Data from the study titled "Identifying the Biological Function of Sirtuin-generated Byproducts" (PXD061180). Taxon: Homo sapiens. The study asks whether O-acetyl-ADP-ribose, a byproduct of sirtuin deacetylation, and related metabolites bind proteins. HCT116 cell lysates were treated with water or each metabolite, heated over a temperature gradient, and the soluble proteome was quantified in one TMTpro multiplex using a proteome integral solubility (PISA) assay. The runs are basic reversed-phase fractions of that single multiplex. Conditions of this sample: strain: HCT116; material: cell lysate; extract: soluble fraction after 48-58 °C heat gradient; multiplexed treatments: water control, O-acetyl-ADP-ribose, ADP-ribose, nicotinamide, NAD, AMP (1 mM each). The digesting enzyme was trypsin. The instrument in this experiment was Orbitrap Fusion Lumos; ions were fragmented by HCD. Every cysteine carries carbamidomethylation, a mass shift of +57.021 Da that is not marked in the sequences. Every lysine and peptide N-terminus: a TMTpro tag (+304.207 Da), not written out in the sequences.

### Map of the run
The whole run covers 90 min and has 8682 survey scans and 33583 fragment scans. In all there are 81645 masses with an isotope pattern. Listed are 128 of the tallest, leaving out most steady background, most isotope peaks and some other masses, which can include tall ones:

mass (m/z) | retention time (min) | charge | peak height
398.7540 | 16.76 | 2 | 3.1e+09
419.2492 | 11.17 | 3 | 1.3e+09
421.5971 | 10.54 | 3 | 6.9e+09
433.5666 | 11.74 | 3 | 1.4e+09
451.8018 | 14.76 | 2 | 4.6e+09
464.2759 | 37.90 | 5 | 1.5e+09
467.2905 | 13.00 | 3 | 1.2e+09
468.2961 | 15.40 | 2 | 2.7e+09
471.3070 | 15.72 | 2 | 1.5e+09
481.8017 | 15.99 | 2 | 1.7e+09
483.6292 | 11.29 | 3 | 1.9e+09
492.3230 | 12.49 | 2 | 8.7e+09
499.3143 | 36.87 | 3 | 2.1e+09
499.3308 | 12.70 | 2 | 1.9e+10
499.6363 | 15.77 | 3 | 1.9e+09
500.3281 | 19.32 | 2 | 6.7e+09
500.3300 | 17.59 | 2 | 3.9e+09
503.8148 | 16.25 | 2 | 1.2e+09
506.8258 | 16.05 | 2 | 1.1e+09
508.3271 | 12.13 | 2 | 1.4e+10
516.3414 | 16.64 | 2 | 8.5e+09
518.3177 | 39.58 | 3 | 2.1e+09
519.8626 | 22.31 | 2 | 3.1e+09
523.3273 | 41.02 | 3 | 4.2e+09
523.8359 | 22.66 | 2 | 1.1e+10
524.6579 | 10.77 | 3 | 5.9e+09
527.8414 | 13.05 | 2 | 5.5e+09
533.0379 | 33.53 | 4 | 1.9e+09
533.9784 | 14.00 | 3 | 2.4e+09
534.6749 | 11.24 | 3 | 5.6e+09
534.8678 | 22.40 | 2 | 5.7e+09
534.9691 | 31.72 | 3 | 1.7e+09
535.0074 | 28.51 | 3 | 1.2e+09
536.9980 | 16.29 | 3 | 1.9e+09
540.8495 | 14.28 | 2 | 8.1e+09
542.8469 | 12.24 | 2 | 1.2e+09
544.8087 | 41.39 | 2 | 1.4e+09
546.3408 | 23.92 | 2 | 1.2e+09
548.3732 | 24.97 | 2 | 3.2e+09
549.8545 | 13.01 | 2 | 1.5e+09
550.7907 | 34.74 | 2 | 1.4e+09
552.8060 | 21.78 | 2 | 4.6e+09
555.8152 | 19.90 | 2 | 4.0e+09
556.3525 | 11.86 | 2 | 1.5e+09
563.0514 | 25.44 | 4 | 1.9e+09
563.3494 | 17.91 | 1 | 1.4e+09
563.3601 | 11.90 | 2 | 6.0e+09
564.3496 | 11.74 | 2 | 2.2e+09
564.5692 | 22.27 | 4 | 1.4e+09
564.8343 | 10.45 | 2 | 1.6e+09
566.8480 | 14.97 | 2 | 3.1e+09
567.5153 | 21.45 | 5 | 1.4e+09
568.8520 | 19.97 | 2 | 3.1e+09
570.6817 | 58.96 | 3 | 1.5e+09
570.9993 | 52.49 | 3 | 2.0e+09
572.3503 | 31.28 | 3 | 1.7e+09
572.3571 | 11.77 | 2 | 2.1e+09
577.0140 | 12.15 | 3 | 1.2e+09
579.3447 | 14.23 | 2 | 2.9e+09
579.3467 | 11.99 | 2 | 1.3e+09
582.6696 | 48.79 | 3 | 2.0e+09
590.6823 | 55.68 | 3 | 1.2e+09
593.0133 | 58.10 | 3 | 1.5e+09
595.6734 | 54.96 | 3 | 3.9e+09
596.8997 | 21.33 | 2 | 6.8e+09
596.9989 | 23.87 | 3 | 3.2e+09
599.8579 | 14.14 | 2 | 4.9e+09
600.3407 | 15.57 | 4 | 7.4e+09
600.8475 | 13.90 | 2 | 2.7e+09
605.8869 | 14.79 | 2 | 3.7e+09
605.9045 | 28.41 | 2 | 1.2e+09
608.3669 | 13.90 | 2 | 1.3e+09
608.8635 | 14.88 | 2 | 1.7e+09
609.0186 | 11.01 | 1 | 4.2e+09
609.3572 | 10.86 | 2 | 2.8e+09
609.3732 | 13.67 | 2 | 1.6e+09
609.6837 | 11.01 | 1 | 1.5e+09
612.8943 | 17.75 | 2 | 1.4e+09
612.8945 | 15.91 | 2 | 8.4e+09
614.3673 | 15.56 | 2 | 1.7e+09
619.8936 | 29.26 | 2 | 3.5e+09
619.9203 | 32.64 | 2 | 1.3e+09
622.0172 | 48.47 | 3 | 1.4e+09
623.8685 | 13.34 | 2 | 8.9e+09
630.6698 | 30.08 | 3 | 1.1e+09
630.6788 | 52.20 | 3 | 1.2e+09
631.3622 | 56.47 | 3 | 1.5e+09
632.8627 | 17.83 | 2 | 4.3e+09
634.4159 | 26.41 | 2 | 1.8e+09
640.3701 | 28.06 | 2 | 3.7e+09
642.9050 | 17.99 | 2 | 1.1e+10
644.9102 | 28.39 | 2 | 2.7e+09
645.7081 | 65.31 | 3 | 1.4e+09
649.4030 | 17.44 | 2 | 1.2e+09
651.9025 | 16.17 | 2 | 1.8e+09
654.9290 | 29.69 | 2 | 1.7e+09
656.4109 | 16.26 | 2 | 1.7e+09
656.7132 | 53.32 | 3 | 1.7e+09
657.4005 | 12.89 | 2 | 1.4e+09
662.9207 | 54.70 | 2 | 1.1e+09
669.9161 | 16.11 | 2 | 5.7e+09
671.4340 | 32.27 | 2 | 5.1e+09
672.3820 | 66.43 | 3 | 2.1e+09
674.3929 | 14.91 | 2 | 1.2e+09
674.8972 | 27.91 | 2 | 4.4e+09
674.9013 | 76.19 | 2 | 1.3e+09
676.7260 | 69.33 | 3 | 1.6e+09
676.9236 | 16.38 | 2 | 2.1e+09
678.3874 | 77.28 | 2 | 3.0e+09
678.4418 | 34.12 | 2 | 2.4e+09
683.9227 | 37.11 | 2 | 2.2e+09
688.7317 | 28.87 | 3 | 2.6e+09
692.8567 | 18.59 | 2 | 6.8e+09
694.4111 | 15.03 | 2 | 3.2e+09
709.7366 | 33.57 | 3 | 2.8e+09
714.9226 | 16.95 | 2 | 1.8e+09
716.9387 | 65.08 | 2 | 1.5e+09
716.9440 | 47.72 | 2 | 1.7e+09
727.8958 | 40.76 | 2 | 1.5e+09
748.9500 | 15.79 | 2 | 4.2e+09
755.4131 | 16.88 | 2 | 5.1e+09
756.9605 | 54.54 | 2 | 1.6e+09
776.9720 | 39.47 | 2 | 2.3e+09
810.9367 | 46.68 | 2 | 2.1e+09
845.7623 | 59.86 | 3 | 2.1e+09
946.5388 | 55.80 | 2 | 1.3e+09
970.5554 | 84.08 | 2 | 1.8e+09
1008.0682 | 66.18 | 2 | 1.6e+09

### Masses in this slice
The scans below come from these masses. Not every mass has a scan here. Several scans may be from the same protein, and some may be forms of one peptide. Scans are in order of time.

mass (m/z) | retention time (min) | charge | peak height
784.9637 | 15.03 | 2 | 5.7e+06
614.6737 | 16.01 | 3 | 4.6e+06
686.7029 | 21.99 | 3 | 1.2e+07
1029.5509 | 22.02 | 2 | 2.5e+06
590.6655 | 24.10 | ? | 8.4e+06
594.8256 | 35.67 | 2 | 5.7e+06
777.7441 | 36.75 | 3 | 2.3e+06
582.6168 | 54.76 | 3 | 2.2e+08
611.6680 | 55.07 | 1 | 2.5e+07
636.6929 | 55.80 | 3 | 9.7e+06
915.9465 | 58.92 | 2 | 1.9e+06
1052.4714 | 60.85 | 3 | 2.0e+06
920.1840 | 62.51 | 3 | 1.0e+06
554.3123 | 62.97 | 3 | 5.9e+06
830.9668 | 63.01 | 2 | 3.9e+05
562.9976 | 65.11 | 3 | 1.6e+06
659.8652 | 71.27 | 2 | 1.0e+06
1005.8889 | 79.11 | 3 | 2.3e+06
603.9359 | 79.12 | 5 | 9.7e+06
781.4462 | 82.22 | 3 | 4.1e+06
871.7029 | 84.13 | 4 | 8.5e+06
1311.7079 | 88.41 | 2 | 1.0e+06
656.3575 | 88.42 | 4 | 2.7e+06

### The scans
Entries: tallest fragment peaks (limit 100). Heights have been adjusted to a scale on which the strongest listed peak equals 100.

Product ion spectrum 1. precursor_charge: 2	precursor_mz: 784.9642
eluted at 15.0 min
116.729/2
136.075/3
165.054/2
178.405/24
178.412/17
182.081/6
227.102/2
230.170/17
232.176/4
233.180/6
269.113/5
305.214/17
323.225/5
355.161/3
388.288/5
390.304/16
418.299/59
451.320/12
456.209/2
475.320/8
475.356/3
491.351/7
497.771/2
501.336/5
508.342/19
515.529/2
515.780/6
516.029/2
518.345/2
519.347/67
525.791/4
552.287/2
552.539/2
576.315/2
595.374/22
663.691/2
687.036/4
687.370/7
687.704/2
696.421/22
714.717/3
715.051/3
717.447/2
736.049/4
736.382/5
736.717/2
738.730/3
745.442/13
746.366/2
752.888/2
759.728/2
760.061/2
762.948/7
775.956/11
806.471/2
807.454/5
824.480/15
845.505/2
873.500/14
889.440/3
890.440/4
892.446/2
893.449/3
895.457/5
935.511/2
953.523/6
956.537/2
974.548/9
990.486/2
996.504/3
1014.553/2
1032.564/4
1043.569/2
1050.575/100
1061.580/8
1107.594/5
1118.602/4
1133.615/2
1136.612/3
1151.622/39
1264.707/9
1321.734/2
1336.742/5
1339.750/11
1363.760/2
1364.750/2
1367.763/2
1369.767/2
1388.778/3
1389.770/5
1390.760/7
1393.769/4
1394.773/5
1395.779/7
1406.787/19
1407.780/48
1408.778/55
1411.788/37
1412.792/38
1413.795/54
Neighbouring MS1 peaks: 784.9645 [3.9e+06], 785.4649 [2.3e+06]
ID: LTPEQTSGK
Match confidence: 99%
Source protein: Leukotriene A-4 hydrolase (LTA4H, P09960)
Fragment ions: 227.102 (PE internal); 305.214 (intact tag); 355.161 (PEQ internal); 390.304 (a1); 418.299 (b1); 451.320 (y1); 456.209 (TPEQ internal); 491.351 (a2); 501.336 (b2-H2O); 508.342 (y2); 519.347 (b2); 525.791 (y7(2+)); 576.315 (y8(2+)); 595.374 (y3); 696.421 (y4); 717.447 (a4); 745.442 (b4); 775.956 (precursor-H2O(2+)); 806.471 (y5-H2O); 807.454 (y5-NH3); 824.480 (y5); 845.505 (a5); 873.500 (b5); 935.511 (y6-H2O); 953.523 (y6); 956.537 (b6-H2O); 974.548 (b6); 1032.564 (y7-H2O); 1043.569 (b7-H2O); 1050.575 (y7); 1061.580 (b7); 1118.602 (b8); 1133.615 (y8-H2O); 1151.622 (y8)

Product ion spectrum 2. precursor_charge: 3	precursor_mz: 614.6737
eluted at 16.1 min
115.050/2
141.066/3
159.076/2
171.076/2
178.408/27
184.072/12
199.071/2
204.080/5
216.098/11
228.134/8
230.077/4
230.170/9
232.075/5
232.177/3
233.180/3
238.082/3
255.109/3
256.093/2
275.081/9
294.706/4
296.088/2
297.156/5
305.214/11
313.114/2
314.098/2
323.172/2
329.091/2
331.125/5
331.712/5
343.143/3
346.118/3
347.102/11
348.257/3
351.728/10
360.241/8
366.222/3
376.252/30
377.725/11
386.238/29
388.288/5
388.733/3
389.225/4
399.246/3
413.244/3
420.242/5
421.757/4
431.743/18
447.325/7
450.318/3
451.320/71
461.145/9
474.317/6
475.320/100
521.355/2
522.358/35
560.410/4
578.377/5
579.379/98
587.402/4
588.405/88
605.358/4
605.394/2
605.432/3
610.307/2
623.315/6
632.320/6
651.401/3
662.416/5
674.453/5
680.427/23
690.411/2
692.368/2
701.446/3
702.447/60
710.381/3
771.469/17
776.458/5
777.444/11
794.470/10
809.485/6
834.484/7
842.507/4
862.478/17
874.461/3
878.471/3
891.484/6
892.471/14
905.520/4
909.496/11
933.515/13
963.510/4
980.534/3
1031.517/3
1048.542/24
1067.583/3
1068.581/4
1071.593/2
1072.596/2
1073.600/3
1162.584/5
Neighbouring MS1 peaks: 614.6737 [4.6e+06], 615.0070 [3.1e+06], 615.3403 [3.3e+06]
ID: AVINCADNTGAK
Match confidence: 99%
Source protein: Large ribosomal subunit protein uL14 (RPL23, P62829)
Fragment ions: 141.066 (TG-H2O internal); 159.076 (TG internal); 204.080 (CA-CO internal); 216.098 (NT internal); 228.134 (IN internal); 230.077 (DN internal); 232.075 (CA internal); 275.081 (NC internal); 305.214 (intact tag); 313.114 (DNT-H2O internal); 331.125 (DNT internal); 331.712 (y4-H2O(2+)); 346.118 (NCA internal); 347.102 (CAD internal); 348.257 (a1); 376.252 (b1); 388.733 (y5-H2O(2+)); 389.225 (y5-NH3(2+)); 447.325 (a2); 451.320 (y1); 461.145 (NCAD internal); 475.320 (b2); 522.358 (y2); 560.410 (a3); 579.379 (y3); 588.405 (b3); 662.416 (y4-H2O); 674.453 (a4); 680.427 (y4); 702.447 (b4); 776.458 (y5-H2O); 777.444 (y5-NH3); 794.470 (y5); 834.484 (a5); 862.478 (b5); 891.484 (y6-H2O); 892.471 (y6-NH3); 905.520 (a6); 909.496 (y6); 933.515 (b6); 963.510 (y7-NH3); 980.534 (y7); 1031.517 (b7-NH3); 1048.542 (b7); 1162.584 (b8)

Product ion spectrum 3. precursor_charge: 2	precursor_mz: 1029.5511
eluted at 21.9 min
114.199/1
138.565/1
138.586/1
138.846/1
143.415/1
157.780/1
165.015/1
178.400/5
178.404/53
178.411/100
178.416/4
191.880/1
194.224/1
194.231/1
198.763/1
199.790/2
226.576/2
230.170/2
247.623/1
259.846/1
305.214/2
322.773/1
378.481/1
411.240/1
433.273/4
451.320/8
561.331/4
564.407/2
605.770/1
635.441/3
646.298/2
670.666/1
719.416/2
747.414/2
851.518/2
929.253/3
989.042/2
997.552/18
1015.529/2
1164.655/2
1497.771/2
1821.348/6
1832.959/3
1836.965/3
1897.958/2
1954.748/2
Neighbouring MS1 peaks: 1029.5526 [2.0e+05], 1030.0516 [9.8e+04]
ID: QQWM(ox)ANQSEALK
Match confidence: 90%
Source protein: Probable E3 ubiquitin-protein ligase IRF2BPL (IRF2BPL, Q9H1B7)
Fragment ions: 305.214 (intact tag); 433.273 (b1); 451.320 (y1); 561.331 (b2); 564.407 (y2); 635.441 (y3); 719.416 (a3); 747.414 (b3); 851.518 (y5); 997.552 (precursor-CH4SO(2+)); 1015.529 (b6-CH4SO); 1164.655 (y8); 1497.771 (y10)

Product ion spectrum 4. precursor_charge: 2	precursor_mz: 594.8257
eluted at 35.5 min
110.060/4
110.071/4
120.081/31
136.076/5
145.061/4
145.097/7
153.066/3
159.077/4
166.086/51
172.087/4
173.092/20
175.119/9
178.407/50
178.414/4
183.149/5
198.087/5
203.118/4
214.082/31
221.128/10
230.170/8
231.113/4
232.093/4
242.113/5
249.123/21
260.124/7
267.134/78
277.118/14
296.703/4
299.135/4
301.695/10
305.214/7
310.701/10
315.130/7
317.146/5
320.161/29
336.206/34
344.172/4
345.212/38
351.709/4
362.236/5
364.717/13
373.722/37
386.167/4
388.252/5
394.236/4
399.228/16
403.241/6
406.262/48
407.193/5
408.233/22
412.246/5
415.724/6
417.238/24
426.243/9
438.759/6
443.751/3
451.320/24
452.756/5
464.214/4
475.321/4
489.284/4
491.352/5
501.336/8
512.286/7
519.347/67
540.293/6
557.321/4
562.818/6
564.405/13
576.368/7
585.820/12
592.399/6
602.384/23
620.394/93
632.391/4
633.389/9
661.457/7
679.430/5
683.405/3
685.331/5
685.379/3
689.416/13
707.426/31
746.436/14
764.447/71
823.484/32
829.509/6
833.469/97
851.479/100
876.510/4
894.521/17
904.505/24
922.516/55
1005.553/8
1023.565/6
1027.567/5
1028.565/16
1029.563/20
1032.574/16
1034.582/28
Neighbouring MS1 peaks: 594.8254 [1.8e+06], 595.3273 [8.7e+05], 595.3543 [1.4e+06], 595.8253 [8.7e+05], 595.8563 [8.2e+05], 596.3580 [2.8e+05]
ID: TLTSGSATF
Match confidence: 99%
Source protein: Ribosome-releasing factor 2, mitochondrial (GFM2, Q969S9)
Fragment ions: 120.081 (Imm-F); 145.061 (SG internal); 145.097 (AT-CO internal); 159.077 (SA internal); 166.086 (y1); 173.092 (AT internal); 214.082 (SGS-H2O internal); 232.093 (SGS internal); 242.113 (SAT-H2O internal); 249.123 (y2-H2O); 260.124 (SAT internal); 267.134 (y2); 305.214 (intact tag); 317.146 (GSAT internal); 320.161 (y3-H2O); 406.262 (b1); 407.193 (y4-H2O); 464.214 (y5-H2O); 491.352 (a2); 501.336 (b2-H2O); 519.347 (b2); 585.820 (precursor-H2O(2+)); 592.399 (a3); 602.384 (b3-H2O); 620.394 (b3); 679.430 (a4); 689.416 (b4-H2O); 707.426 (b4); 746.436 (b5-H2O); 764.447 (b5); 823.484 (a6); 833.469 (b6-H2O); 851.479 (b6); 894.521 (a7); 904.505 (b7-H2O); 922.516 (b7); 1005.553 (b8-H2O); 1023.565 (b8)

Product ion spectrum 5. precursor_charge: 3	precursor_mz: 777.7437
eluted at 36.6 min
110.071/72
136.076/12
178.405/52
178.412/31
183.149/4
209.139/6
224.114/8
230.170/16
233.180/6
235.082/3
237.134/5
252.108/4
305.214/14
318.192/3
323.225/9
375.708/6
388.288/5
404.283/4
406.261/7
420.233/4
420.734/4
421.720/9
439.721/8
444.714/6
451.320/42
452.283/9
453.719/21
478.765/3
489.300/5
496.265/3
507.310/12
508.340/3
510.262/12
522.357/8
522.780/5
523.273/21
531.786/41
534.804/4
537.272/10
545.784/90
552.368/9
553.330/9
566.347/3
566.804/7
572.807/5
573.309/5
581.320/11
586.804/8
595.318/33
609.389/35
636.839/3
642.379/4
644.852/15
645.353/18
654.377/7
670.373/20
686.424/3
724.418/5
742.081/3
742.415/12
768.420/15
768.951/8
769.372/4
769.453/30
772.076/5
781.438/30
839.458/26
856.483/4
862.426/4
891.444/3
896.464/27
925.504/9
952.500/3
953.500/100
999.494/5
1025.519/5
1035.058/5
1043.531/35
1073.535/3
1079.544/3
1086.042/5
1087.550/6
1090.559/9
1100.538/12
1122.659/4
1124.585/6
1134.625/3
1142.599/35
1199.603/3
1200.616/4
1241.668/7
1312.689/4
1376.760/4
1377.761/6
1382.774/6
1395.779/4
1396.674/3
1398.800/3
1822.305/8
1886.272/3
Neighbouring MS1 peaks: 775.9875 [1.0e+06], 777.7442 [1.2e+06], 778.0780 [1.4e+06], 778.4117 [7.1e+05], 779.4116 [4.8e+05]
ID: FTTNANHVVFN(deam)GDGTK
Match confidence: 99%
Source protein: WD repeat and HMG-box DNA-binding protein 1 (WDHD1, O75717)
Fragment ions: 110.071 (Imm-H); 209.139 (HV-CO internal); 224.114 (NH-CO internal); 237.134 (HV internal); 252.108 (NH internal); 305.214 (intact tag); 451.320 (y1); 452.283 (b1); 537.272 (b7-NH3(2+)); 545.784 (b7(2+)); 552.368 (y2); 553.330 (b2); 586.804 (b8-NH3(2+)); 595.318 (b8(2+)); 609.389 (y3); 644.852 (b9(2+)); 645.353 (b9(2+) isotope); 654.377 (b3); 724.418 (y4); 768.420 (b4); 772.076 (precursor-NH3(3+)); 781.438 (y5); 839.458 (b5); 896.464 (y6); 925.504 (a6); 953.500 (b6); 1025.519 (y7-H2O); 1043.531 (y7); 1073.535 (b7-NH3); 1090.559 (b7); 1124.585 (y8-H2O); 1142.599 (y8); 1241.668 (y9)

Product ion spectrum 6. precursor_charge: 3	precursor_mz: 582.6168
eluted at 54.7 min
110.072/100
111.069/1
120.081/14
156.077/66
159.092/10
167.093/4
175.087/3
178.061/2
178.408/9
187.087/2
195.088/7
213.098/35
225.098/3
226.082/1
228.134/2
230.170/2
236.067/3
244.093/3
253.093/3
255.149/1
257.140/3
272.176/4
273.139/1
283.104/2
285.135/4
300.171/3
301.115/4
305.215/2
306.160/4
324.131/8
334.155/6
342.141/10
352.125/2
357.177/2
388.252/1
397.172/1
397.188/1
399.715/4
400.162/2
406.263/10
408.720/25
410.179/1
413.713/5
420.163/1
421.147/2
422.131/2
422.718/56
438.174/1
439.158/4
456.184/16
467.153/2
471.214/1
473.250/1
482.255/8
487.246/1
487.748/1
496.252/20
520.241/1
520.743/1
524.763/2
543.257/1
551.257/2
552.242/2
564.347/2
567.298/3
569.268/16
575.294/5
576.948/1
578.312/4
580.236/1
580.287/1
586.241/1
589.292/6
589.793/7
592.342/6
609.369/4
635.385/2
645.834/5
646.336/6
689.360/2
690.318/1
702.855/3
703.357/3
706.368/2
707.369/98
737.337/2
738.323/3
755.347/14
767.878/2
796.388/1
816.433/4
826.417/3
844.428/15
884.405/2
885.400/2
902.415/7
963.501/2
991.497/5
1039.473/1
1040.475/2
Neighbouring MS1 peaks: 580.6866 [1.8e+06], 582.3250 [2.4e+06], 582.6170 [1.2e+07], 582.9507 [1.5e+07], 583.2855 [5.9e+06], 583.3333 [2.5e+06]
ID: TWDHFWLNEGH
Match confidence: 99%
Source protein: Leukotriene A-4 hydrolase (LTA4H, P09960)
Fragment ions: 110.072 (Imm-H); 120.081 (Imm-F); 156.077 (y1); 159.092 (Imm-W); 195.088 (y2-H2O); 213.098 (y2); 225.098 (DH-CO internal); 226.082 (NE-H2O internal); 228.134 (LN internal); 244.093 (NE internal); 253.093 (DH internal); 272.176 (WL-CO internal); 283.104 (NEG-H2O internal); 285.135 (y5(2+)); 300.171 (WL internal); 301.115 (NEG internal); 305.215 (intact tag); 306.160 (FW-CO internal); 324.131 (y3-H2O); 334.155 (FW internal); 342.141 (y3); 357.177 (LNE internal); 400.162 (DHF internal); 406.263 (b1); 413.713 (b4-H2O(2+)); 422.718 (b4(2+)); 438.174 (y4-H2O); 439.158 (y4-NH3); 456.184 (y4); 471.214 (HFW internal); 487.246 (b5-H2O(2+)); 487.748 (b5-H2O(2+) isotope); 496.252 (b5(2+)); 520.241 (y8(2+)); 520.743 (y8(2+) isotope); 543.257 (WLNE internal); 551.257 (y5-H2O); 552.242 (y5-NH3); 564.347 (a2); 569.268 (y5); 580.287 (b6-H2O(2+)); 586.241 (WDHF internal); 589.292 (b6(2+)); 589.793 (b6(2+) isotope); 592.342 (b2); 645.834 (b7(2+)); 646.336 (b7(2+) isotope); 689.360 (b3-H2O); 702.855 (b8(2+)); 703.357 (b8(2+) isotope); 707.369 (b3); 737.337 (y6-H2O); 738.323 (y6-NH3); 755.347 (y6); 816.433 (a4); 826.417 (b4-H2O); 844.428 (b4); 884.405 (y7-H2O); 902.415 (y7); 963.501 (a5); 991.497 (b5); 1039.473 (y8); 1040.475 (y8 isotope)

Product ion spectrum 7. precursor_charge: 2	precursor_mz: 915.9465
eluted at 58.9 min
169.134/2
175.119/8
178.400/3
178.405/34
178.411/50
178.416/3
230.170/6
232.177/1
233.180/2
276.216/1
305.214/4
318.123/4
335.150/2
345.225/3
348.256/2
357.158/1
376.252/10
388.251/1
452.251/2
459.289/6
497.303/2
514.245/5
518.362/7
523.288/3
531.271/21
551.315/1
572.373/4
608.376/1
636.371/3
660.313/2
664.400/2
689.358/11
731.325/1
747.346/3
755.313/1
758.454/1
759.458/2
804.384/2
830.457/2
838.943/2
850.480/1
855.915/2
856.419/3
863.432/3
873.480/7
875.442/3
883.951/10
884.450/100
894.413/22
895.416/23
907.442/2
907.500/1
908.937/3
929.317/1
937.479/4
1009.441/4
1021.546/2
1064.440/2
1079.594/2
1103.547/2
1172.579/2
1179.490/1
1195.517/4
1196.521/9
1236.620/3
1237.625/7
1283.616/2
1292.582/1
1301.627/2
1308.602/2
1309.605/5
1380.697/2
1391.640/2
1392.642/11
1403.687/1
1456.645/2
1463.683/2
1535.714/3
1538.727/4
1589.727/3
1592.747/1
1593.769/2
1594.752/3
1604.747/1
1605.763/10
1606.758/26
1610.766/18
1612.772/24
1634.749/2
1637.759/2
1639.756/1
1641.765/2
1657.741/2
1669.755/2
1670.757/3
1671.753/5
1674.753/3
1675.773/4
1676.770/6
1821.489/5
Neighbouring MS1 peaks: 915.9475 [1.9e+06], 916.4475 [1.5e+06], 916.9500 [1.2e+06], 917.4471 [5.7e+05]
ID: AM(ox)IWDFSEPVCR
Match confidence: 99%
Source protein: Probable E3 ubiquitin-protein ligase IRF2BPL (IRF2BPL, Q9H1B7)
Fragment ions: 175.119 (y1); 305.214 (intact tag); 318.123 (y2-NH3); 335.150 (y2); 348.256 (a1); 376.252 (b1); 459.289 (b2-CH4SO); 514.245 (y4-NH3); 523.288 (b2); 531.271 (y4); 572.373 (b3-CH4SO); 608.376 (a3); 636.371 (b3); 660.313 (y5); 747.346 (y6); 758.454 (b4-CH4SO); 873.480 (b5-CH4SO); 883.951 (precursor-CH4SO(2+)); 894.413 (y7); 895.416 (y7 isotope); 937.479 (b5); 1009.441 (y8); 1195.517 (y9); 1236.620 (b8-CH4SO); 1308.602 (y10); 1391.640 (y11-CH4SO)

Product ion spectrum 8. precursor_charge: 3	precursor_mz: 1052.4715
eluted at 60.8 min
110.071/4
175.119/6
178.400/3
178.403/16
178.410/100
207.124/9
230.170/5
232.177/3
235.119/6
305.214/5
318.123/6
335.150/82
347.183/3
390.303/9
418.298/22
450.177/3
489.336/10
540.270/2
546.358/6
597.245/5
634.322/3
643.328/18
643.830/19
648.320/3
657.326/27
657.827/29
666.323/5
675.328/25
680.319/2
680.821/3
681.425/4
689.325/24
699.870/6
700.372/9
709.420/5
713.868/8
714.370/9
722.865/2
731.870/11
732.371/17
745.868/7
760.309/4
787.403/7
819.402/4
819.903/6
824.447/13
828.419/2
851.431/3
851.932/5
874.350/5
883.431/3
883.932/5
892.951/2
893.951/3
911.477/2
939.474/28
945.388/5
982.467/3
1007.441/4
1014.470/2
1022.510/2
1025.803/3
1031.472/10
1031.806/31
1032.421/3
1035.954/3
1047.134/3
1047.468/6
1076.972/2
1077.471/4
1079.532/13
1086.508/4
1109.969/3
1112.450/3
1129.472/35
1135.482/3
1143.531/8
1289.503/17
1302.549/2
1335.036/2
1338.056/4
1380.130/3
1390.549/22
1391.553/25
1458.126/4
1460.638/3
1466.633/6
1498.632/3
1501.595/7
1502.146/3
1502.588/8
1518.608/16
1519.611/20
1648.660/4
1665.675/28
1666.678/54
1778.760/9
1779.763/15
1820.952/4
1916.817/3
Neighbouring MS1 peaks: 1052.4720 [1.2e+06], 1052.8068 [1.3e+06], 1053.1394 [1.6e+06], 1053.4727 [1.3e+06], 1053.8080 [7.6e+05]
ID: IAGYDDM(ox)GPHIFQTCPSANYFDCR
Match confidence: 99%
Source protein: Proteasome subunit alpha type-1 (PSMA1, P25786)
Fragment ions: 110.071 (Imm-H); 175.119 (y1); 305.214 (intact tag); 318.123 (y2-NH3); 335.150 (y2); 390.303 (a1); 418.298 (b1); 450.177 (y3); 489.336 (b2); 546.358 (b3); 597.245 (y4); 680.319 (b10-H2O(2+)); 680.821 (b10-H2O(2+) isotope); 681.425 (a4); 689.325 (b10(2+)); 709.420 (b4); 745.868 (b11(2+)); 760.309 (y5); 819.402 (b12(2+)); 819.903 (b12(2+) isotope); 824.447 (b5); 874.350 (y6); 883.431 (b13(2+)); 883.932 (b13(2+) isotope); 911.477 (a6); 939.474 (b6); 945.388 (y7); 1022.510 (b7-CH4SO); 1032.421 (y8); 1079.532 (b8-CH4SO); 1086.508 (b7); 1112.450 (y9-NH3); 1129.472 (y9); 1143.531 (b8); 1289.503 (y10); 1390.549 (y11); 1391.553 (y11 isotope); 1501.595 (y12-NH3); 1502.588 (y12-NH3 isotope); 1518.608 (y12); 1519.611 (y12 isotope); 1648.660 (y13-NH3); 1665.675 (y13); 1666.678 (y13 isotope); 1778.760 (y14); 1779.763 (y14 isotope)

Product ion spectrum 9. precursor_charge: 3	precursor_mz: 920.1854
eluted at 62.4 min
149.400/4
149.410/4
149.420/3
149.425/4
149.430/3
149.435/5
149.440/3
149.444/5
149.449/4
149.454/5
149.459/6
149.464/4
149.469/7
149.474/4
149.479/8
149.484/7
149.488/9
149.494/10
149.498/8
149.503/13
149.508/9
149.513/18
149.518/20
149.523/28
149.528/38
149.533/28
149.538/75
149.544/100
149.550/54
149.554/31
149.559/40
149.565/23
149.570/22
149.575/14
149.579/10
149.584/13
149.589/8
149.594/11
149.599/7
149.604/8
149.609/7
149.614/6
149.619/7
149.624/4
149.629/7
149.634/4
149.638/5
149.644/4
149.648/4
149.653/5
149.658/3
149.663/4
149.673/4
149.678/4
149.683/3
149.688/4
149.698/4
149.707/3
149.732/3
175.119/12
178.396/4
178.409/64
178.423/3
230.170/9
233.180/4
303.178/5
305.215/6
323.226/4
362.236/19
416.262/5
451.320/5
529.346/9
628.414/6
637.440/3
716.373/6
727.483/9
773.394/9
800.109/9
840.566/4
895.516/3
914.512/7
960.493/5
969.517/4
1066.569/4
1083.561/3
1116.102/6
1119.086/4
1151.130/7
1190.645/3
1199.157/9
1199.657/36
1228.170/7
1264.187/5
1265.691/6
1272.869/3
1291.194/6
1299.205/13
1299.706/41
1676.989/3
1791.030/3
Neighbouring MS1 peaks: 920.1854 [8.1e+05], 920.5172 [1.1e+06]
ID: GPPCGPVNCNEKIVVLLQR
Match confidence: 90%
Source protein: Proteasome activator complex subunit 1 (PSME1, Q06323)
Fragment ions: 175.119 (y1); 303.178 (y2); 305.215 (intact tag); 362.236 (b1); 416.262 (y3); 529.346 (y4); 628.414 (y5); 716.373 (b4); 727.483 (y6); 773.394 (b5); 840.566 (y7); 895.516 (y12(2+)); 914.512 (precursor-NH3(3+)); 969.517 (b7); 1083.561 (b8); 1190.645 (y18-NH3(2+)); 1199.157 (y18(2+)); 1272.869 (y8)

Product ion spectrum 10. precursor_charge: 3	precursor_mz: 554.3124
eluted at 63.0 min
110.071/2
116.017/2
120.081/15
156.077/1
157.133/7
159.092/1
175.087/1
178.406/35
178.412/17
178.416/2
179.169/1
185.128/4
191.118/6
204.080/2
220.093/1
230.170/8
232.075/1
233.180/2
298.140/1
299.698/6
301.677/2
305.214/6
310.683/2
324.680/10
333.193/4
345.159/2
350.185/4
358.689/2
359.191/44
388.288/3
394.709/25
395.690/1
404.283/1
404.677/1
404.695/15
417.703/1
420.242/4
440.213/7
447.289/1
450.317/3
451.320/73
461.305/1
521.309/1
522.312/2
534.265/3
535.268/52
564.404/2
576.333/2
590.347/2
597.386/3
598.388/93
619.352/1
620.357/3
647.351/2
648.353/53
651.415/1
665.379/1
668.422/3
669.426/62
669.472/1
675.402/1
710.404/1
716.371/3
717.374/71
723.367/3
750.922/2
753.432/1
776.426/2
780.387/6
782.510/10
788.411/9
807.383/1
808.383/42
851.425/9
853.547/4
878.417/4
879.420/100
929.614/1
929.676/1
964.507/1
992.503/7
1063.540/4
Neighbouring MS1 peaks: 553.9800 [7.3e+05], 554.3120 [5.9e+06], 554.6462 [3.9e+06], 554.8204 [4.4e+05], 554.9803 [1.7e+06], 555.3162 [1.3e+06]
ID: DDLCALAFK
Match confidence: 99%
Source protein: Ribosome-releasing factor 2, mitochondrial (GFM2, Q969S9)
Fragment ions: 120.081 (Imm-F); 157.133 (AL-CO internal); 185.128 (AL internal); 204.080 (CA-CO internal); 232.075 (CA internal); 299.698 (y2(2+)); 305.214 (intact tag); 345.159 (LCA internal); 420.242 (b1); 451.320 (y1); 535.268 (b2); 598.388 (y2); 620.357 (a3); 648.353 (b3); 651.415 (y3-H2O); 669.426 (y3); 780.387 (a4); 782.510 (y4); 808.383 (b4); 851.425 (a5); 853.547 (y5); 879.420 (b5); 964.507 (a6); 992.503 (b6); 1063.540 (b7)

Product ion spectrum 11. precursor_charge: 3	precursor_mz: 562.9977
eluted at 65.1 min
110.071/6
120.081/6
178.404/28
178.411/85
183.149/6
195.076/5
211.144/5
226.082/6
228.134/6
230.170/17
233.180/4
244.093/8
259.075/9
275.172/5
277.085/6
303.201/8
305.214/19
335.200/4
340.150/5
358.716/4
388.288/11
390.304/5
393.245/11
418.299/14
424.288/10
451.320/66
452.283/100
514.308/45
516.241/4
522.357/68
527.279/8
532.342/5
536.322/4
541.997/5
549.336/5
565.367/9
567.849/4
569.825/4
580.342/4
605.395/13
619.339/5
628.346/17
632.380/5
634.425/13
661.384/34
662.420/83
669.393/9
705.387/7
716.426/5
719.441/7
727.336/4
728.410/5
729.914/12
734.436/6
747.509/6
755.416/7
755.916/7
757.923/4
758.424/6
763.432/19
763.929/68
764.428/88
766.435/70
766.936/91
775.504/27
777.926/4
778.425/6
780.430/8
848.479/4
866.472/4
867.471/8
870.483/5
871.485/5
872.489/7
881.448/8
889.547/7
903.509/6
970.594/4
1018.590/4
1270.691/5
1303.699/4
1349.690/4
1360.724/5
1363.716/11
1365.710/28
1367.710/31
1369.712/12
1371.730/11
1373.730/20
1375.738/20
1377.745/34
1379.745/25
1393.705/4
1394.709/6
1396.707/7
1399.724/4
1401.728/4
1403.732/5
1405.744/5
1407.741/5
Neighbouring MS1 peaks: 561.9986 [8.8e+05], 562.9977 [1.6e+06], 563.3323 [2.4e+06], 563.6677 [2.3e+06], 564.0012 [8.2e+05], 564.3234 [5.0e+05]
ID: FPLLNEM(ox)AK
Match confidence: 99%
Source protein: mRNA cap guanine-N(7) methyltransferase (RNMT, O43148)
Fragment ions: 120.081 (Imm-F); 303.201 (y3-CH4SO(2+)); 305.214 (intact tag); 335.200 (y3(2+)); 424.288 (a1); 451.320 (y1); 452.283 (b1); 522.357 (y2); 549.336 (b2); 569.825 (y7(2+)); 605.395 (y3-CH4SO); 634.425 (a3); 662.420 (b3); 669.393 (y3); 734.436 (y4-CH4SO); 747.509 (a4); 775.504 (b4); 780.430 (y4-H2O); 848.479 (y5-CH4SO); 889.547 (b5); 1018.590 (b6)

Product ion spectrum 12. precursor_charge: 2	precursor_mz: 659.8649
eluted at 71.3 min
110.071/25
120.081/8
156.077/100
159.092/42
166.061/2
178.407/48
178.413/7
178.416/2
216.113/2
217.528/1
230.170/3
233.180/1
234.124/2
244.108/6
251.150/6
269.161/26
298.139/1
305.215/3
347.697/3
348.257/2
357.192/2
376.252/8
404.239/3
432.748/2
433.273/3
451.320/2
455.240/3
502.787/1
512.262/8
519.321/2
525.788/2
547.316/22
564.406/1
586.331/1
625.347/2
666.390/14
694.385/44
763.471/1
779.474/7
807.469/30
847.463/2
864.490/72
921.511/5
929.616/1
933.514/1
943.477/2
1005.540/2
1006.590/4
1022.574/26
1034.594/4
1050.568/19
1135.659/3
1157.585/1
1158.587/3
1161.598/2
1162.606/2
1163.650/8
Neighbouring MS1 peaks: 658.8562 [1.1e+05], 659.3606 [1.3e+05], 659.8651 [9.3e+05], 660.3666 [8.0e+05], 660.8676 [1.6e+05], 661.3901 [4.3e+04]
ID: AGNFIGWLH
Match confidence: 99%
Source protein: Staphylococcal nuclease domain-containing protein 1 (SND1, Q7KZF4)
Fragment ions: 110.071 (Imm-H); 120.081 (Imm-F); 156.077 (y1); 159.092 (Imm-W); 216.113 (GW-CO internal); 244.108 (GW internal); 251.150 (y2-H2O); 269.161 (y2); 305.215 (intact tag); 348.257 (a1); 357.192 (IGW internal); 376.252 (b1); 433.273 (b2); 455.240 (y3); 512.262 (y4); 519.321 (a3); 547.316 (b3); 625.347 (y5); 666.390 (a4); 694.385 (b4); 779.474 (a5); 807.469 (b5); 847.463 (b6-NH3); 864.490 (b6); 943.477 (y8); 1022.574 (a7); 1050.568 (b7); 1135.659 (a8); 1163.650 (b8)

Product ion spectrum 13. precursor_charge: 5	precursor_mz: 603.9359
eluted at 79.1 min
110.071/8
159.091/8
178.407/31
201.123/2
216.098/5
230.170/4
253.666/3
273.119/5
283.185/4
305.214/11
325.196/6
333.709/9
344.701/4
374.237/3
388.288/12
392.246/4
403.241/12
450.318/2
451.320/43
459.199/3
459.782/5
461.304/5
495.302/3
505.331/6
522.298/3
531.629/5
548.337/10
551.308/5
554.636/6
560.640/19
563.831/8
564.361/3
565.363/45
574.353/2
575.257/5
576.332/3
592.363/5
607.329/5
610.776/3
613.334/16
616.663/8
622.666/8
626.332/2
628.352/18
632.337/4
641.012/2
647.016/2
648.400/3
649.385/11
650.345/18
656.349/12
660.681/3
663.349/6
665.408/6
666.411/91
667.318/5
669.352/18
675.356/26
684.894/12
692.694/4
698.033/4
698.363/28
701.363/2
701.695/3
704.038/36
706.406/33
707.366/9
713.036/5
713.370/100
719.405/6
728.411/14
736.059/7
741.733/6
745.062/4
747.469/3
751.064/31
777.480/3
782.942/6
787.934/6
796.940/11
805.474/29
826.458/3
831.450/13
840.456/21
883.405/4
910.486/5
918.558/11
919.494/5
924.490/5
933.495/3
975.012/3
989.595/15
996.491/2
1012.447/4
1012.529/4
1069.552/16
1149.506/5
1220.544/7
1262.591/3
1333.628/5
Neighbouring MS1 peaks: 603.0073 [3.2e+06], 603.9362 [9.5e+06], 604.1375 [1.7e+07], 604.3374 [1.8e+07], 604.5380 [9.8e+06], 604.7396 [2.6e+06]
ID: SLSNVIAHEISHSWTGNLVTNK
Match confidence: 99%
Source protein: Leukotriene A-4 hydrolase (LTA4H, P09960)
Fragment ions: 110.071 (Imm-H); 159.091 (Imm-W); 201.123 (LS internal); 216.098 (TN internal); 273.119 (TGN internal); 283.185 (y2(2+)); 305.214 (intact tag); 325.196 (y3-NH3(2+)); 333.709 (y3(2+)); 374.237 (y4-H2O(2+)); 392.246 (b1); 451.320 (y1); 459.199 (WTGN internal); 505.331 (b2); 531.629 (b12(3+)); 548.337 (y2-NH3); 560.640 (b13(3+)); 563.831 (b8(2+)); 565.363 (y2); 574.353 (b3-H2O); 592.363 (b3); 622.666 (b14(3+)); 628.352 (b9(2+)); 648.400 (y3-H2O); 649.385 (y3-NH3); 656.349 (b15(3+)); 666.411 (y3); 675.356 (b16(3+)); 684.894 (b10(2+)); 706.406 (b4); 713.370 (b17(3+)); 719.405 (b11-H2O(2+)); 728.411 (b11(2+)); 747.469 (y4-H2O); 751.064 (b18(3+)); 777.480 (a5); 787.934 (b12-H2O(2+)); 796.940 (b12(2+)); 805.474 (b5); 831.450 (b13-H2O(2+)); 840.456 (b13(2+)); 918.558 (b6); 924.490 (b14-H2O(2+)); 933.495 (b14(2+)); 975.012 (b15-H2O(2+)); 989.595 (b7); 1012.529 (b16(2+)); 1069.552 (b17(2+))

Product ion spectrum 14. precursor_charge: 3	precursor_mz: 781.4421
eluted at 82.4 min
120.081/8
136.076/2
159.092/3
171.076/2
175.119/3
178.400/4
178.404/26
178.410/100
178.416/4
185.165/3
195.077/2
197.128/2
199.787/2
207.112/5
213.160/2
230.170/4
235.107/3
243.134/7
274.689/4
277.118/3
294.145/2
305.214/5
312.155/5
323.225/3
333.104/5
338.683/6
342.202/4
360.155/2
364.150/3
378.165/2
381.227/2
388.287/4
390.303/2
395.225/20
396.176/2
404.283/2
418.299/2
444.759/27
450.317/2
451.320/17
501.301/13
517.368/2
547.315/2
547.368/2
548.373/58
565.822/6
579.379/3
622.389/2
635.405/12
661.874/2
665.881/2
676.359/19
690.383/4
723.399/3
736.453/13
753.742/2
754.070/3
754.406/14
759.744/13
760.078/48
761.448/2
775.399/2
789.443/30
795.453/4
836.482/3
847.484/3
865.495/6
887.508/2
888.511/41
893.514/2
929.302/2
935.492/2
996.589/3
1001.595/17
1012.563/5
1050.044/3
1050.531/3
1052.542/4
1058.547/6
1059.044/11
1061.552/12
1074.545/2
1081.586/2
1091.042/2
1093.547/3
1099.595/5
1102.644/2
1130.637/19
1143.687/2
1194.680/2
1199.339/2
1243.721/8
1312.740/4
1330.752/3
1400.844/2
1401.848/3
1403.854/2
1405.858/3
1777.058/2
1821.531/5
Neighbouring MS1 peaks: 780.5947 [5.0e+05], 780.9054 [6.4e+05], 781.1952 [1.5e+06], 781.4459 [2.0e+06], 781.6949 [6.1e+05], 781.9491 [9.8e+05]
ID: NQEIVIEISFETSPK
Match confidence: 99%
Source protein: Leukotriene A-4 hydrolase (LTA4H, P09960)
Fragment ions: 120.081 (Imm-F); 274.689 (y2(2+)); 305.214 (intact tag); 342.202 (EIV internal); 360.155 (FET-H2O internal); 364.150 (SFE internal); 378.165 (FET internal); 451.320 (y1); 547.315 (b2); 548.373 (y2); 635.405 (y3); 676.359 (b3); 736.453 (y4); 761.448 (a4); 789.443 (b4); 847.484 (y5-H2O); 865.495 (y5); 888.511 (b5); 1001.595 (b6); 1012.563 (y6); 1081.586 (y7-H2O); 1099.595 (y7); 1102.644 (a7); 1130.637 (b7); 1243.721 (b8); 1312.740 (b9-H2O); 1330.752 (b9)

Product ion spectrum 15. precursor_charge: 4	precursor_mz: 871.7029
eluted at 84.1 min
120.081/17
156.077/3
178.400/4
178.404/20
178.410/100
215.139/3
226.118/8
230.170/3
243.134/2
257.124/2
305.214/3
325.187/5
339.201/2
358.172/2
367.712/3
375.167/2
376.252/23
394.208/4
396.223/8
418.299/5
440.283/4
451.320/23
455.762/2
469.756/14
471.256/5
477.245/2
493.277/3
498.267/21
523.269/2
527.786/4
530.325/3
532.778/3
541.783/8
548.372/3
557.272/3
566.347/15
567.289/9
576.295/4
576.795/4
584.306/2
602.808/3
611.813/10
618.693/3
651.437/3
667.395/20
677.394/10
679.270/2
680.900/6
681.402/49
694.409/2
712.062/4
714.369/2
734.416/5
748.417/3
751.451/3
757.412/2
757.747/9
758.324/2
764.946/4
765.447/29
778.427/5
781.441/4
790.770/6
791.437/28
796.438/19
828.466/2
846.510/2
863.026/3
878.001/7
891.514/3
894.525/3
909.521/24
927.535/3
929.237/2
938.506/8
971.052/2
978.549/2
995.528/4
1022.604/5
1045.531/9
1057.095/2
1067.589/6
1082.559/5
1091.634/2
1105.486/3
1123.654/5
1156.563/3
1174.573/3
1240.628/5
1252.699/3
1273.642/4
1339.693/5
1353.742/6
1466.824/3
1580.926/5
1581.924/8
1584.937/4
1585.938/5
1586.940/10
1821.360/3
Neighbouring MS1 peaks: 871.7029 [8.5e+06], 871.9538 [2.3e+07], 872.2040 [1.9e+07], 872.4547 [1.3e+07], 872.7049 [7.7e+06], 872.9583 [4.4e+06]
ID: APGFGGFGSSAVSGGSTAAM(ox)ITETIIETDK
Match confidence: 99%
Source protein: Coatomer subunit delta (ARCN1, P48444)
Fragment ions: 120.081 (Imm-F); 305.214 (intact tag); 376.252 (b1); 451.320 (y1); 530.325 (b3); 566.347 (y2); 667.395 (y3); 677.394 (b4); 734.416 (b5); 778.427 (y4-H2O); 791.437 (b6); 796.438 (y4); 891.514 (y5-H2O); 909.521 (y5); 938.506 (b7); 995.528 (b8); 1022.604 (y6); 1082.559 (b9); 1123.654 (y7); 1240.628 (b11); 1252.699 (y8); 1273.642 (y23(2+)); 1339.693 (b12); 1353.742 (y9); 1466.824 (y10)

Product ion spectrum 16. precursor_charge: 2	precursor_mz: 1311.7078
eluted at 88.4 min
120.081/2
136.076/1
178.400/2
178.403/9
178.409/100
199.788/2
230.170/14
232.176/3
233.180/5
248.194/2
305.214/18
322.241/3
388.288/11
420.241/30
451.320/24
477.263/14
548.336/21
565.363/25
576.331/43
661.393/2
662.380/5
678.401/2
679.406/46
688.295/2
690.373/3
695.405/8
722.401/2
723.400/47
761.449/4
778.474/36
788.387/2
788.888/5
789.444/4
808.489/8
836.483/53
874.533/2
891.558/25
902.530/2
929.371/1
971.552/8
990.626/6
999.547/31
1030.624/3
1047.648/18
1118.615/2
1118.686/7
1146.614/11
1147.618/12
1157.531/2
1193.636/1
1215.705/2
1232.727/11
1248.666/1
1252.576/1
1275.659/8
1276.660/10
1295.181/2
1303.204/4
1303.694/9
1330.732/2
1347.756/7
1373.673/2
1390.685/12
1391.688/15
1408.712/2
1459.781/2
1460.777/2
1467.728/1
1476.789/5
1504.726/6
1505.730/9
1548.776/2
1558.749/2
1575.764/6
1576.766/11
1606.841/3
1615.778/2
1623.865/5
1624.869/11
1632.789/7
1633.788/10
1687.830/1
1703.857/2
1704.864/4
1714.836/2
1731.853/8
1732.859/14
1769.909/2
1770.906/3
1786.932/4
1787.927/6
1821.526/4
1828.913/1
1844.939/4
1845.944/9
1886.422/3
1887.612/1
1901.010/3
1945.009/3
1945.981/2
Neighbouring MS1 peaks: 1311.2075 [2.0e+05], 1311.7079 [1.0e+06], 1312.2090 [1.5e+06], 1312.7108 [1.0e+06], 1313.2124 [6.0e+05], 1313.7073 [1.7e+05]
ID: DGVFLYFEDNAGVIVNNK
Match confidence: 99%
Source protein: Large ribosomal subunit protein uL14 (RPL23, P62829)
Fragment ions: 120.081 (Imm-F); 136.076 (Imm-Y); 305.214 (intact tag); 420.241 (b1); 451.320 (y1); 477.263 (b2); 548.336 (a3); 565.363 (y2); 576.331 (b3); 661.393 (y3-H2O); 662.380 (y3-NH3); 679.406 (y3); 695.405 (a4); 723.400 (b4); 761.449 (y4-NH3); 778.474 (y4); 808.489 (a5); 836.483 (b5); 874.533 (y5-NH3); 891.558 (y5); 971.552 (a6); 990.626 (y6); 999.547 (b6); 1030.624 (y7-NH3); 1047.648 (y7); 1118.615 (a7); 1118.686 (y8); 1146.614 (b7); 1147.618 (b7 isotope); 1215.705 (y9-NH3); 1232.727 (y9); 1275.659 (b8); 1276.660 (b8 isotope); 1303.204 (precursor-NH3(2+)); 1330.732 (y10-NH3); 1347.756 (y10); 1390.685 (b9); 1391.688 (b9 isotope); 1459.781 (y11-NH3); 1460.777 (y11-NH3 isotope); 1476.789 (y11); 1504.726 (b10); 1505.730 (b10 isotope); 1558.749 (b11-NH3); 1575.764 (b11); 1576.766 (b11 isotope); 1606.841 (y12-NH3); 1623.865 (y12); 1632.789 (b12); 1633.788 (b12 isotope); 1703.857 (a13); 1704.864 (a13 isotope); 1714.836 (b13-NH3); 1731.853 (b13); 1732.859 (b13 isotope); 1769.909 (y13-NH3); 1770.906 (y13-NH3 isotope); 1786.932 (y13); 1787.927 (y13 isotope); 1844.939 (b14)

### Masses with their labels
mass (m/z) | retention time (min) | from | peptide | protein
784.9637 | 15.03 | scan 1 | LTPEQTSGK | LTA4H
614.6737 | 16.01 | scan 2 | AVINCADNTGAK | RPL23
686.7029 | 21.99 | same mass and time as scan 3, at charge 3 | QQWM(ox)ANQSEALK | IRF2BPL
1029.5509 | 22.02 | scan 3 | QQWM(ox)ANQSEALK | IRF2BPL
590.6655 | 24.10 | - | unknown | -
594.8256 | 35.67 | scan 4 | TLTSGSATF | GFM2
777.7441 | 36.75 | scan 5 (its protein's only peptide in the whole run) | FTTNANHVVFN(deam)GDGTK | WDHD1 (rests on one peptide)
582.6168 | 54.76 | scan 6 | TWDHFWLNEGH | LTA4H
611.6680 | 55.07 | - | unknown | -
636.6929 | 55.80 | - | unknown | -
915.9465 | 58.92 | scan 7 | AM(ox)IWDFSEPVCR | IRF2BPL
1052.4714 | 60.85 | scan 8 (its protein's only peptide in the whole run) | IAGYDDM(ox)GPHIFQTCPSANYFDCR | PSMA1 (rests on one peptide)
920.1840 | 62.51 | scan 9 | GPPCGPVNCNEKIVVLLQR | PSME1
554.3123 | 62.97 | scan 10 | DDLCALAFK | GFM2
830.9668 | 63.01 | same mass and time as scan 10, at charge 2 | DDLCALAFK | GFM2
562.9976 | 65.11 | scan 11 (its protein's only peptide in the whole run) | FPLLNEM(ox)AK | RNMT (rests on one peptide)
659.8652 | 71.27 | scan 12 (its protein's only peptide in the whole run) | AGNFIGWLH | SND1 (rests on one peptide)
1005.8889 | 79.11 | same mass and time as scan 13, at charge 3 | SLSNVIAHEISHSWTGNLVTNK | LTA4H
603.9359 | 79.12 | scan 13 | SLSNVIAHEISHSWTGNLVTNK | LTA4H
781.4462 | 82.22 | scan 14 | NQEIVIEISFETSPK | LTA4H
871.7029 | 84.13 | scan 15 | APGFGGFGSSAVSGGSTAAM(ox)ITETIIETDK | ARCN1
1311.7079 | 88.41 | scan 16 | DGVFLYFEDNAGVIVNNK | RPL23
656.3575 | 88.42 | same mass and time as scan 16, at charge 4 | DGVFLYFEDNAGVIVNNK | RPL23

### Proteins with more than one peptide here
- Scans 1, 6, 13 and 14: 4 peptides of Leukotriene A-4 hydrolase (LTA4H, P09960). These scans cover residues 98-112, 119-127 and 289-321 of its 611 residues.
- Scans 2 and 16: 2 peptides of Large ribosomal subunit protein uL14 (RPL23, P62829). These scans cover residues 24-35 and 92-109 of its 140 residues.
- Scans 3 and 7: 2 peptides of Probable E3 ubiquitin-protein ligase IRF2BPL (IRF2BPL, Q9H1B7). These scans cover residues 25-36 and 567-578 of its 796 residues.
- Scans 4 and 10: 2 peptides of Ribosome-releasing factor 2, mitochondrial (GFM2, Q969S9). These scans cover residues 365-373 and 745-753 of its 779 residues.